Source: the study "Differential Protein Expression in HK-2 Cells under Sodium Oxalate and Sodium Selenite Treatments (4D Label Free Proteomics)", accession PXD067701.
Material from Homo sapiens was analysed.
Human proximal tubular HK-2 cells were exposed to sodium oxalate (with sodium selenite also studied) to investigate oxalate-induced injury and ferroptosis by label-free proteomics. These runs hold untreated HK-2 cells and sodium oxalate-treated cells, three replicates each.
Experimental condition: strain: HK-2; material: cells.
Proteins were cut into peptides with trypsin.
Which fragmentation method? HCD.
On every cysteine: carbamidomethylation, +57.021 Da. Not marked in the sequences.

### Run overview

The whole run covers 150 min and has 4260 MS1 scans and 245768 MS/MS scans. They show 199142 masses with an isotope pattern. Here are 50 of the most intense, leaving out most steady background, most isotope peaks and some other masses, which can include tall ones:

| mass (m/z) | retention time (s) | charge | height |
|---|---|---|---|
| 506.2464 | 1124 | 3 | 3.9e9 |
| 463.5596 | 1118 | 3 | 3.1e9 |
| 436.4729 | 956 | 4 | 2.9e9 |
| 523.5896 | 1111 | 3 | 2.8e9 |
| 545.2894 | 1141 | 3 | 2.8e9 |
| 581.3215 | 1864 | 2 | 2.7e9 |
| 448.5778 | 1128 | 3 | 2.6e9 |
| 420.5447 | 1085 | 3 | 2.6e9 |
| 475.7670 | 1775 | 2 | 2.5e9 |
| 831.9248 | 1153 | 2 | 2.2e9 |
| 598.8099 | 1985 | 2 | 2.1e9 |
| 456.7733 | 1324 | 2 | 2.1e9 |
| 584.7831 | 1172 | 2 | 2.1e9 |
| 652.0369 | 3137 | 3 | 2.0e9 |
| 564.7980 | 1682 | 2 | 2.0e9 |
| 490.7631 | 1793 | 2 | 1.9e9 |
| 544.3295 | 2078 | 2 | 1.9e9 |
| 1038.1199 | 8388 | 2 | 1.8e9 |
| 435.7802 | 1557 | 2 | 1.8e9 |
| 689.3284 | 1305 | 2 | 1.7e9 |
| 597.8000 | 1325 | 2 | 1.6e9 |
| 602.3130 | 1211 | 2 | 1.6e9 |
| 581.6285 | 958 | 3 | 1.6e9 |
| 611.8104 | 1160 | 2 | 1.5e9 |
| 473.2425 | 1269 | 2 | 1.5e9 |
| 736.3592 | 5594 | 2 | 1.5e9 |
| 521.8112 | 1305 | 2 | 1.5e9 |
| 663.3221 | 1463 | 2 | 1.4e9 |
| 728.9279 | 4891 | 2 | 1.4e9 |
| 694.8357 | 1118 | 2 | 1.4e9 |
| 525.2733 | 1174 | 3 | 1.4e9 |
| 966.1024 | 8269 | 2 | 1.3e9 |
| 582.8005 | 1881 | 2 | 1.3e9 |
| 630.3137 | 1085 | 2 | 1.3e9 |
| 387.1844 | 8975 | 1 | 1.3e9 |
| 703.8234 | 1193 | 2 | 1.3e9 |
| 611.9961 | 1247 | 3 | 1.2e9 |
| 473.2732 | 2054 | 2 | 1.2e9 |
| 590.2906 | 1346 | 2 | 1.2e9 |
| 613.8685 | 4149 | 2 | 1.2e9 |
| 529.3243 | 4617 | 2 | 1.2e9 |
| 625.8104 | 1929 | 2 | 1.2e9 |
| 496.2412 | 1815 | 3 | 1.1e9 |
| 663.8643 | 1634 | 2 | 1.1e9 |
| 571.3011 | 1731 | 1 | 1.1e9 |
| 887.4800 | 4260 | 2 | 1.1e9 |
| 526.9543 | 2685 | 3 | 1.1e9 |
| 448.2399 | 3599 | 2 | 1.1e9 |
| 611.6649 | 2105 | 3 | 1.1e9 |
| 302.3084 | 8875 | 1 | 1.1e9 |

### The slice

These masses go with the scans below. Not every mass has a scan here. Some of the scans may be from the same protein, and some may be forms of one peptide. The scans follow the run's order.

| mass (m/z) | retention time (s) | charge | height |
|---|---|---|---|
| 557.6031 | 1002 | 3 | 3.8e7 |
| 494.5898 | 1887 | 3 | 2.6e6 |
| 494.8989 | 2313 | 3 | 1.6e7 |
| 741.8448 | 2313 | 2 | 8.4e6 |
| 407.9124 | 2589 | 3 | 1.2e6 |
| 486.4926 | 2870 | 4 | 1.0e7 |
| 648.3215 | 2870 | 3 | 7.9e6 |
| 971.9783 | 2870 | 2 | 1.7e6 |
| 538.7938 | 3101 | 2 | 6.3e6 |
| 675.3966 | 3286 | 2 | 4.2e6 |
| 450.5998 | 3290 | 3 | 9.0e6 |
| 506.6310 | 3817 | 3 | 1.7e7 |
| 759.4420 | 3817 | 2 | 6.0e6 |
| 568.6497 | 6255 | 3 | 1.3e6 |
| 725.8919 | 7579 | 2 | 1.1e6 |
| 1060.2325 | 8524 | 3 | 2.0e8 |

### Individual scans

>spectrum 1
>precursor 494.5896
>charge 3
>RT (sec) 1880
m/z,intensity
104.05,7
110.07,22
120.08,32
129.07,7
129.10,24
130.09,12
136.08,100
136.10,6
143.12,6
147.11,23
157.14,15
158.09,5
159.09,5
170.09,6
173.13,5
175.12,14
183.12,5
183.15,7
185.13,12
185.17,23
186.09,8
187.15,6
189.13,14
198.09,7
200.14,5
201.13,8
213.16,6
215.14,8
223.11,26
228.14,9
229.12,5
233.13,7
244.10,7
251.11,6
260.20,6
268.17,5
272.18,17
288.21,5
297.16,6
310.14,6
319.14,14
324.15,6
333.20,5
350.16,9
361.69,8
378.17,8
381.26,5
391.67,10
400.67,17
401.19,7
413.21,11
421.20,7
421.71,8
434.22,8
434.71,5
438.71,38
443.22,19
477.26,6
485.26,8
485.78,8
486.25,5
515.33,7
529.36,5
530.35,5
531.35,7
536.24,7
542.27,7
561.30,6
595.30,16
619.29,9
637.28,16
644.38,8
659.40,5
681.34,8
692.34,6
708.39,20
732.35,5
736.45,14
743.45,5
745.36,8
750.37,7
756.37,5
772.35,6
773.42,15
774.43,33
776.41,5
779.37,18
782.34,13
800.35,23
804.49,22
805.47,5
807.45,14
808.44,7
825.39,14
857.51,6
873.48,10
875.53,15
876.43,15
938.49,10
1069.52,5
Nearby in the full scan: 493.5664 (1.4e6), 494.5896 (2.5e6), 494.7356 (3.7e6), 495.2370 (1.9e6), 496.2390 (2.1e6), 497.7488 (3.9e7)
Proposed peptides:
- INANMMVLGHEPR (almost certain, 99%)
Protein: 26S proteasome non-ATPase regulatory subunit 14 (PSMD14, O00487)
Assigned peaks: {"104.05": "immonium M", "110.07": "immonium H", "158.09": "y1-NH3", "175.12": "y1", "200.14": "a2", "228.14": "b2", "272.18": "y2", "413.21": "b4", "595.30": "y5", "619.29": "y11-NH3++", "708.39": "y6", "756.37": "b7-H2O", "807.45": "y7", "938.49": "y8", "1069.52": "y9"}

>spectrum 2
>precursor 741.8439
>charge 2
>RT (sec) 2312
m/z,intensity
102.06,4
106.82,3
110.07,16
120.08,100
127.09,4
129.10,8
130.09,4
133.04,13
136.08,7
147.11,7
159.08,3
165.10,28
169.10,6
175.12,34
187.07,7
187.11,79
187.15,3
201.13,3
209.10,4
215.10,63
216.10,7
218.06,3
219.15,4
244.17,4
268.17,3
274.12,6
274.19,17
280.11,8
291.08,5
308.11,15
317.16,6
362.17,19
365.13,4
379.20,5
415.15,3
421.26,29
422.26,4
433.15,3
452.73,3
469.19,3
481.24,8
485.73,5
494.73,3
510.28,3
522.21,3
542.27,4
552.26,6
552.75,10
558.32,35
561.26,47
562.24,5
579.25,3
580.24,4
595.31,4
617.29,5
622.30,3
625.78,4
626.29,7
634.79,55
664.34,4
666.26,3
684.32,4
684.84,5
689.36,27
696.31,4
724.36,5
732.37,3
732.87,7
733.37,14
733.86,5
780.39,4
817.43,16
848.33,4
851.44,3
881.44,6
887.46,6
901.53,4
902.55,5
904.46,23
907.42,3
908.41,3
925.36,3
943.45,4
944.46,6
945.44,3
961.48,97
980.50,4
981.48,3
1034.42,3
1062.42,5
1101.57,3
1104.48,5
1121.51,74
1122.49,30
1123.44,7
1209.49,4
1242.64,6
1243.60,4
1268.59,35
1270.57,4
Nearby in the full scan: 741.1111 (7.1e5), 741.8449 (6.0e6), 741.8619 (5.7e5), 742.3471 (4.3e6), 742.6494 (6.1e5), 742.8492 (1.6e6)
Proposed peptides:
- DVFCGSQMHFVR (almost certain, 99%)
Protein: Glucose-6-phosphate 1-dehydrogenase (G6PD, P11413)
Assigned peaks: {"110.07": "immonium H", "120.08": "immonium F", "133.04": "immonium C(cam)", "175.12": "y1", "187.11": "a2", "215.10": "b2", "218.06": "internal CG", "274.19": "y2", "280.11": "internal FC-CO", "308.11": "internal FC", "362.17": "b3", "365.13": "internal FCG", "421.26": "y3", "452.73": "y7++", "481.24": "y8++", "522.21": "b4", "552.26": "y9-H2O++", "552.75": "y9-NH3++", "558.32": "y4", "561.26": "y9++", "625.78": "y10-H2O++", "626.29": "y10-NH3++", "634.79": "y10++", "666.26": "b6", "684.32": "y11++", "689.36": "y5", "817.43": "y6", "904.46": "y7", "925.36": "b8", "944.46": "y8-NH3", "961.48": "y8", "1062.42": "b9", "1104.48": "y9-NH3", "1121.51": "y9", "1209.49": "b10", "1268.59": "y10"}

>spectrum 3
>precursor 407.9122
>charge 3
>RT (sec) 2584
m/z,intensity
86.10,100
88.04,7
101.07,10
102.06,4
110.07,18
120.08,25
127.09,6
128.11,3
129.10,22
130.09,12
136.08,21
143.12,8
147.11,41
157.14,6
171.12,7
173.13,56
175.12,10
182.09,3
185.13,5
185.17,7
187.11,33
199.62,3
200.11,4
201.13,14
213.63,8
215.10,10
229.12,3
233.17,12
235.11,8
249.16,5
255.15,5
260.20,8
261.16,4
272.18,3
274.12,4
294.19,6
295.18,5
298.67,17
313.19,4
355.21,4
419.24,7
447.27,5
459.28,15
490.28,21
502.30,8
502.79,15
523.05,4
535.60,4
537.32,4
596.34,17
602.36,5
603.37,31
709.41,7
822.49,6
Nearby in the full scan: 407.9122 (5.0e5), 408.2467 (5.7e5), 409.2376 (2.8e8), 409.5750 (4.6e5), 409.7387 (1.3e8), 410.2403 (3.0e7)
Proposed peptides:
- SIQALIHGLNR (almost certain, 99%)
Protein: 26S proteasome non-ATPase regulatory subunit 14 (PSMD14, O00487)
Assigned peaks: {"86.10": "immonium L/I", "101.07": "immonium Q", "110.07": "immonium H", "173.13": "a2", "175.12": "y1", "201.13": "b2", "298.67": "y5++", "313.19": "internal IQA", "355.21": "y6++", "447.27": "y8++", "459.28": "y4", "502.79": "y9-NH3++", "596.34": "y5", "709.41": "y6", "822.49": "y7"}

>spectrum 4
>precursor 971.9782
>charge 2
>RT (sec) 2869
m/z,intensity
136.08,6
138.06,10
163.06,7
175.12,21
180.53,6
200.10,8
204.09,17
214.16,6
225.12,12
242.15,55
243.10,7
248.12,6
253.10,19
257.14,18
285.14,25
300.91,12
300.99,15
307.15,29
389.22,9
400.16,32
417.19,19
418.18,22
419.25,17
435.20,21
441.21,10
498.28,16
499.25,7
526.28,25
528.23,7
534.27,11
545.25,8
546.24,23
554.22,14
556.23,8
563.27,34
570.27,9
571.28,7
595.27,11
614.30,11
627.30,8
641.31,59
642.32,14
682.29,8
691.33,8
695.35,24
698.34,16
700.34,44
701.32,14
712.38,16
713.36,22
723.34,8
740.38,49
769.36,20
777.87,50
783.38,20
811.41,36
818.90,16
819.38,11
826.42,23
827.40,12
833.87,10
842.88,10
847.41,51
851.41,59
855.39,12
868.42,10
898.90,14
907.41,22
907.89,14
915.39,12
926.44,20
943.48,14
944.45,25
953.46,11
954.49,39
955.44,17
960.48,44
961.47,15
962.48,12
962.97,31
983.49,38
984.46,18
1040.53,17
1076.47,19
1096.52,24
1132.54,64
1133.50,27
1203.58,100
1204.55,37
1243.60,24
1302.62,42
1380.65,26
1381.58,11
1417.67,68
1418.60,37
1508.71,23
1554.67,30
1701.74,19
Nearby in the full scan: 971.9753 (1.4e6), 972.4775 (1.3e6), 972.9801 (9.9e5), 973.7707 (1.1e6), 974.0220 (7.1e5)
Proposed peptides:
- LQFHDVAGDIFHQQCK (almost certain, 99%)
Protein: Glucose-6-phosphate 1-dehydrogenase (G6PD, P11413)
Assigned peaks: {"214.16": "a2", "225.12": "b2-NH3", "242.15": "b2", "253.10": "internal HD", "285.14": "internal FH", "307.15": "y2", "389.22": "b3", "400.16": "internal FHD", "417.19": "y3-H2O", "418.18": "y3-NH3", "435.20": "y3", "526.28": "b4", "545.25": "y4-H2O", "546.24": "y4-NH3", "641.31": "b5", "700.34": "y12-H2O++", "712.38": "a6", "723.34": "b6-NH3", "740.38": "b6", "769.36": "y13-NH3++", "777.87": "y13++", "811.41": "b7", "818.90": "b14++", "842.88": "y14-NH3++", "851.41": "b8-NH3", "868.42": "b8", "898.90": "b15++", "960.48": "y7", "962.97": "precursor-H2O++", "1132.54": "y9", "1203.58": "y10", "1243.60": "b11", "1302.62": "y11", "1380.65": "b12", "1417.67": "y12", "1508.71": "b13"}

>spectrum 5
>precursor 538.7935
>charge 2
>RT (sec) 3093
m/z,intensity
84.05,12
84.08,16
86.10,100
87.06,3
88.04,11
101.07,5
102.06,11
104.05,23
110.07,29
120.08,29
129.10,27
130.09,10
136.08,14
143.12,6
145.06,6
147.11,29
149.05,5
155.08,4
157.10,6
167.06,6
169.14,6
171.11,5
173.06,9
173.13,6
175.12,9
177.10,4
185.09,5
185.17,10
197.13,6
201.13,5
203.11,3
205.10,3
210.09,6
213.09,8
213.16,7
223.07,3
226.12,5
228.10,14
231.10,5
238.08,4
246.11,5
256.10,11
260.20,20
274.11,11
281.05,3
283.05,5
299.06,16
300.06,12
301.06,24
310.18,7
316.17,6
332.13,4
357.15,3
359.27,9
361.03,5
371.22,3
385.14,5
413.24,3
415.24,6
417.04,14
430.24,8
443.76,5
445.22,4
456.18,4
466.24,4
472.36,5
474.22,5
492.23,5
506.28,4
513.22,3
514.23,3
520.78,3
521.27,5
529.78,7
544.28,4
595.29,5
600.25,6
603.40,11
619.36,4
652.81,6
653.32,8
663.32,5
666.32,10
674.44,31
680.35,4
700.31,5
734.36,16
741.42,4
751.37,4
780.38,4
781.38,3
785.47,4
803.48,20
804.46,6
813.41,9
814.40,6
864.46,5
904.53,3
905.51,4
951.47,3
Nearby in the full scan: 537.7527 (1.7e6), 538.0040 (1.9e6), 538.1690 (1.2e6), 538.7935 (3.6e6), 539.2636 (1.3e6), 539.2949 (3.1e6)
Proposed peptides:
- DGTEAMLVLK (almost certain, 99%)
Protein: GPI-anchor transamidase component PIGU (PIGU, Q9H490)
Assigned peaks: {"84.05": "immonium E-H2O", "84.08": "immonium K-NH3", "86.10": "immonium L/I", "88.04": "a1", "102.06": "immonium E", "104.05": "immonium M", "129.10": "y1-H2O", "130.09": "y1-NH3", "145.06": "a2", "147.11": "y1", "173.06": "b2", "246.11": "a3", "256.10": "b3-H2O", "260.20": "y2", "274.11": "b3", "332.13": "internal EAM", "359.27": "y3", "385.14": "b4-H2O", "415.24": "internal AMLV", "443.76": "y8-H2O++", "445.22": "internal EAML", "456.18": "b5-H2O", "472.36": "y4", "529.78": "precursor-H2O++", "603.40": "y5", "674.44": "y6", "700.31": "b7-H2O", "785.47": "y7-H2O", "803.48": "y7", "904.53": "y8"}

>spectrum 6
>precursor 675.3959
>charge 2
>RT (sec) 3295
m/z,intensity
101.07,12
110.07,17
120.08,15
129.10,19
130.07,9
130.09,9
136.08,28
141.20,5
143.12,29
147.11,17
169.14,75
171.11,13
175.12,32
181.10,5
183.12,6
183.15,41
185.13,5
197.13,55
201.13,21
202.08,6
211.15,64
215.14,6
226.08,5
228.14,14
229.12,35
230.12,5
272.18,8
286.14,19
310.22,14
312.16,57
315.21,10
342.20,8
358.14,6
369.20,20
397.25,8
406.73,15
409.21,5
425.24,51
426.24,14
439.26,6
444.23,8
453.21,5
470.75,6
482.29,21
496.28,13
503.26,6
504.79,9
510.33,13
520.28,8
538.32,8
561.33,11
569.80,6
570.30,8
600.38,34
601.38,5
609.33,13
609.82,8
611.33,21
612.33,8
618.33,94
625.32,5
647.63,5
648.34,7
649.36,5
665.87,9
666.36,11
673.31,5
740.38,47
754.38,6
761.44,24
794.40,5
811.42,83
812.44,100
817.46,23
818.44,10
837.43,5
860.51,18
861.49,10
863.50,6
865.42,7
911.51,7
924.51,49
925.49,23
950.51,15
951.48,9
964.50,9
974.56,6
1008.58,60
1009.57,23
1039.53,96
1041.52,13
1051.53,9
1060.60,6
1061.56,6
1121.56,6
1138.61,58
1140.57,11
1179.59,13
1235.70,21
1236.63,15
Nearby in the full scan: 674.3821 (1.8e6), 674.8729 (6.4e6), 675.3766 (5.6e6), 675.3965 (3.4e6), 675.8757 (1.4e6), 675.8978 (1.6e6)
Proposed peptides:
- LDIPVPDPVKEK (almost certain, 99%)
Protein: Proteasome activator complex subunit 1 (PSME1, Q06323)
Assigned peaks: {"129.10": "y1-H2O", "130.09": "y1-NH3", "147.11": "y1", "201.13": "a2", "229.12": "b2", "342.20": "b3", "406.73": "y7++", "439.26": "b4", "496.28": "y9-NH3++", "504.79": "y9++", "510.33": "a5", "538.32": "b5", "561.33": "y10++", "600.38": "y5", "812.44": "y7", "911.51": "y8", "1008.58": "y9"}

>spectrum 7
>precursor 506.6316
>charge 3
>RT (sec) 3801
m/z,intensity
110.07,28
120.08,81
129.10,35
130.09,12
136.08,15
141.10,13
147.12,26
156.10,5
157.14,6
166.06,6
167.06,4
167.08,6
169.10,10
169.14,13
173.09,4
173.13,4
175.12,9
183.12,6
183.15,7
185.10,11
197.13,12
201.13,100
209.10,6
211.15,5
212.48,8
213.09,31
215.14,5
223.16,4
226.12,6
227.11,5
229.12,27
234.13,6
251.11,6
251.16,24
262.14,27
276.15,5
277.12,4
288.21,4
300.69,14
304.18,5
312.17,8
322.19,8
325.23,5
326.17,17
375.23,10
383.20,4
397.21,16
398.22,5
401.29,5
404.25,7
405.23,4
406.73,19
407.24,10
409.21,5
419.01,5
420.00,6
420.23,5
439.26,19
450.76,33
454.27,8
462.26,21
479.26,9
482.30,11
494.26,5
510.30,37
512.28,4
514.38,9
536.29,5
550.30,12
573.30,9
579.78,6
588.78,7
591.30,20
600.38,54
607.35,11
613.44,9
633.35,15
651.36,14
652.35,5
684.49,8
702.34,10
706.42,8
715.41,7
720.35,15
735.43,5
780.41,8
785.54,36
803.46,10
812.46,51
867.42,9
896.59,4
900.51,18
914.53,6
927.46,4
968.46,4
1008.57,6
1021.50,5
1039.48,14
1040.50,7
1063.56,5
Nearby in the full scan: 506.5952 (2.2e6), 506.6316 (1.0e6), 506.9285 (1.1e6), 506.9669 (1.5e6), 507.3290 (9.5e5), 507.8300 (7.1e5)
Compared with scan 6, the neutral mass is about 168.10 Da heavier. Recurring here: that scan's y1, y5, y7, y7++ and y9. Moved by the same mass: scan 6's b2 to 397.21 (b4 here), b3 to 510.30 (b5 here), b4 to 607.35 (b6 here), b5 to 706.42 (b7 here).
Proposed peptides:
- APLDIPVPDPVKEK (almost certain, 99%)
Protein: Proteasome activator complex subunit 1 (PSME1, Q06323)
Assigned peaks: {"129.10": "y1-H2O", "130.09": "y1-NH3", "141.10": "a2", "147.12": "y1", "169.10": "b2", "300.69": "y5++", "325.23": "internal PVK", "326.17": "internal PLD", "397.21": "b4", "398.22": "y7-NH3++", "404.25": "y3", "406.73": "y7++", "409.21": "internal PVPD", "439.26": "internal PLDI", "454.27": "internal PVKE", "510.30": "b5", "600.38": "y5", "607.35": "b6", "706.42": "b7", "715.41": "y6", "812.46": "y7", "1008.57": "y9"}
Looks chimeric with: DILHATFEESLDK/3 at m/z 506.60, with b2 229.12, y2 262.14, y3 375.23, y4 462.26, b5 550.30, y5 591.30, b6 651.36, y6 720.35, y7 867.42, b8 927.46

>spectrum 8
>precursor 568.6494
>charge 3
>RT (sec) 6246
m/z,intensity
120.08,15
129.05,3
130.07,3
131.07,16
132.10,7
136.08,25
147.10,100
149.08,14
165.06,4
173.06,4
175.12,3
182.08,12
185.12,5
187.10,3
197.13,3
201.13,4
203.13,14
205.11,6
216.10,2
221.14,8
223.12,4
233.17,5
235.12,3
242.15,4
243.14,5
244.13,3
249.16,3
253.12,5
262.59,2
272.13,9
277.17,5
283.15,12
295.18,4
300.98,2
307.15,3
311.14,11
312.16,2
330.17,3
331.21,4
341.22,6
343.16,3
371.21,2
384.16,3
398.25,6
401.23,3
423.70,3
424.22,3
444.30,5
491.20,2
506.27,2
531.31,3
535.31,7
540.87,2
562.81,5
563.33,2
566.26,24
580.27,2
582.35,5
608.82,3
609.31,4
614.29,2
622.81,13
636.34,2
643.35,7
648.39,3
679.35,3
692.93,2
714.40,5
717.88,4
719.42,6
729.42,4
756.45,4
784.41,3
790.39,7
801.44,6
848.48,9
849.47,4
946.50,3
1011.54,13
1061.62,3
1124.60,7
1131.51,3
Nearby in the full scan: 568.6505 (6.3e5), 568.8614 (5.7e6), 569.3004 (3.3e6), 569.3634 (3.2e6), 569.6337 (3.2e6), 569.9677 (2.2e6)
Proposed peptides:
- RPFPYEIDEILGVR (highly likely, 90%)
Protein: Armadillo repeat-containing X-linked protein 2 (ARMCX2, Q7L311)
Assigned peaks: {"120.08": "immonium F", "136.08": "immonium Y", "175.12": "y1", "331.21": "y3", "401.23": "b3", "444.30": "y4", "643.35": "y11-H2O++", "784.41": "y7-NH3", "790.39": "b6", "801.44": "y7"}
Looks chimeric with: DGVYFLYEALHGPPK/3 at m/z 569.30, with b2 173.06, b3 272.13, y4 398.25, y5 535.31, y6 648.39, y9 1011.54

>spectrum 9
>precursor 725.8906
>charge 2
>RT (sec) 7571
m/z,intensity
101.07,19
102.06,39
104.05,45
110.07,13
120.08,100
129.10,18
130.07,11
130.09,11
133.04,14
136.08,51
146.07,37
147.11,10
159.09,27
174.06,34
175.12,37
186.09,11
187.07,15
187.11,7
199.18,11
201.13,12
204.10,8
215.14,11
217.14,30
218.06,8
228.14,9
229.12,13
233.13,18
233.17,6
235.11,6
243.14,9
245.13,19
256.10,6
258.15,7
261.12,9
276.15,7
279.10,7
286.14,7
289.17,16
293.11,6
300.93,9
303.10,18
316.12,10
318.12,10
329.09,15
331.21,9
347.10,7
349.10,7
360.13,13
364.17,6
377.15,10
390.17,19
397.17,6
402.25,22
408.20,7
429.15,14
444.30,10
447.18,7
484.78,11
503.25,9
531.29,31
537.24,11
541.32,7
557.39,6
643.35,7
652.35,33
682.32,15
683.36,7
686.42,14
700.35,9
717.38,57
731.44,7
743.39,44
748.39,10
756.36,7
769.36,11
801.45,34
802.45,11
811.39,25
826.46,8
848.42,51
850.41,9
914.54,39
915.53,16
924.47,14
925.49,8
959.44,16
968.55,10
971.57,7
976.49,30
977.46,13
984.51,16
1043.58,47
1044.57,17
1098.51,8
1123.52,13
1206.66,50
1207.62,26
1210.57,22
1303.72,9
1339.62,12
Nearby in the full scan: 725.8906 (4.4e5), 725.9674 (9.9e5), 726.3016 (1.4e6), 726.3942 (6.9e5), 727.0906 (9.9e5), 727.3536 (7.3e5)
Against scan 8, this peptide measures about 253.16 Da lighter. The peaks in common include scan 8's y1, y3, y4 and y7. Moved by the same mass: that scan's b6 to 537.24 (b4 here).
Proposed peptides:
- FPYEIDEILGVR (almost certain, 99%)
Protein: Armadillo repeat-containing X-linked protein 2 (ARMCX2, Q7L311)
Assigned peaks: {"102.06": "immonium E", "120.08": "immonium F", "136.08": "immonium Y", "175.12": "y1", "217.14": "a2", "245.13": "b2", "331.21": "y3", "390.17": "internal PYE", "408.20": "b3", "444.30": "y4", "503.25": "internal PYEI", "537.24": "b4", "557.39": "y5", "643.35": "y11-H2O++", "652.35": "y11++", "686.42": "y6", "717.38": "precursor-NH3++", "801.45": "y7", "914.54": "y8", "1043.58": "y9", "1206.66": "y10", "1303.72": "y11"}

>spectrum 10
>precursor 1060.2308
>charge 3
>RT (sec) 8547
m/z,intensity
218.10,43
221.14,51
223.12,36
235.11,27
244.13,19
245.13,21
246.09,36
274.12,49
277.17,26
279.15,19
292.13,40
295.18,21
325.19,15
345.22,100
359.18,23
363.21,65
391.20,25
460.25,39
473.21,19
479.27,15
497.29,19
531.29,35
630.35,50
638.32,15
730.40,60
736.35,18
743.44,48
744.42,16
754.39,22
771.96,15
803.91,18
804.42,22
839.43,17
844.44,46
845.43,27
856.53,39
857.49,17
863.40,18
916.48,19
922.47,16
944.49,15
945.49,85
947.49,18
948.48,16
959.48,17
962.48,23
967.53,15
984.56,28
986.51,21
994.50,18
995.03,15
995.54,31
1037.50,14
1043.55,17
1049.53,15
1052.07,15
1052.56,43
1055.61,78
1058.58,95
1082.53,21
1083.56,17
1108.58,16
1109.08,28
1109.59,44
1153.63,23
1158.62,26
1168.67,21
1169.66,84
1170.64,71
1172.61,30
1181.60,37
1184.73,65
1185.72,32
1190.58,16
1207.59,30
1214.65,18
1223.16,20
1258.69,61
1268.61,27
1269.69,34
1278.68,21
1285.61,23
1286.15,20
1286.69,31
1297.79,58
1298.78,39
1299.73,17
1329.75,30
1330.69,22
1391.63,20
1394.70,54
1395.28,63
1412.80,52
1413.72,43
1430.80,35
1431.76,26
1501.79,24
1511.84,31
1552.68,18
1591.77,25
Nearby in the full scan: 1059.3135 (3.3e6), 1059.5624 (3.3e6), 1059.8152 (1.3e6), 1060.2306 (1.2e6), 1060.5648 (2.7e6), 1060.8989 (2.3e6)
Proposed peptides:
- ECPHIVFQAVSGPLAAATASILTNPMDVIR (highly likely, 90%)
Protein: Solute carrier family 25 member 44 (SLC25A44, Q96H78)
Assigned peaks: {"244.13": "internal VSG", "730.40": "y6", "736.35": "b6", "803.91": "b15++", "804.42": "b15++ M+1", "839.43": "b16++", "844.44": "y7", "916.48": "b18-H2O++", "945.49": "y8", "947.49": "y19-NH3++", "1052.56": "b21-NH3++", "1058.58": "y9", "1082.53": "b9", "1108.58": "b22-H2O++", "1109.08": "b22-NH3++", "1109.59": "b22-NH3++ M+1", "1153.63": "y10-H2O", "1181.60": "b10", "1258.69": "y11", "1268.61": "b11", "1329.75": "y12", "1330.69": "b26-NH3++", "1413.72": "y13-NH3", "1430.80": "y13", "1501.79": "y14"}

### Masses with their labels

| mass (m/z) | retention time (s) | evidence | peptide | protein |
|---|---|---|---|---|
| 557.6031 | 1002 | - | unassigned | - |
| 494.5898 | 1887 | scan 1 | INANMMVLGHEPR | PSMD14 |
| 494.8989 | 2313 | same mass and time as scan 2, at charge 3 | DVFCGSQMHFVR | G6PD |
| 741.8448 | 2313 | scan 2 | DVFCGSQMHFVR | G6PD |
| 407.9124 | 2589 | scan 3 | SIQALIHGLNR | PSMD14 |
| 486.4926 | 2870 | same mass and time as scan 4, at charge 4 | LQFHDVAGDIFHQQCK | G6PD |
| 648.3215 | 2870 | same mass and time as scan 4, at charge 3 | LQFHDVAGDIFHQQCK | G6PD |
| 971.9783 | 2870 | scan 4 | LQFHDVAGDIFHQQCK | G6PD |
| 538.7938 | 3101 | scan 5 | DGTEAMLVLK | PIGU |
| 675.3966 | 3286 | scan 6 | LDIPVPDPVKEK | PSME1 |
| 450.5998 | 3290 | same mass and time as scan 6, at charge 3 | LDIPVPDPVKEK | PSME1 |
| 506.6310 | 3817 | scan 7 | APLDIPVPDPVKEK | PSME1 |
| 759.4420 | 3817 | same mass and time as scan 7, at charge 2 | APLDIPVPDPVKEK | PSME1 |
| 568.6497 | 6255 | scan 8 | RPFPYEIDEILGVR | ARMCX2 |
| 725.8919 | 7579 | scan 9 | FPYEIDEILGVR | ARMCX2 |
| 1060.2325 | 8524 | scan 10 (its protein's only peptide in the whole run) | ECPHIVFQAVSGPLAAATASILTNPMDVIR | SLC25A44 (rests on one peptide) |

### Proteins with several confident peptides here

- Scans 1 and 3: 2 peptides of 26S proteasome non-ATPase regulatory subunit 14 (PSMD14, O00487). These scans cover residues 163-175 and 188-198 of its 310 residues.
- Scans 2 and 4: 2 peptides of Glucose-6-phosphate 1-dehydrogenase (G6PD, P11413). These scans cover residues 371-386 and 443-454 of its 515 residues.
- Scans 6 and 7: 2 peptides of Proteasome activator complex subunit 1 (PSME1, Q06323). These scans cover residues 59-72 of its 249 residues.
- Scans 8 and 9: 2 peptides of Armadillo repeat-containing X-linked protein 2 (ARMCX2, Q7L311). These scans cover residues 373-386 of its 632 residues.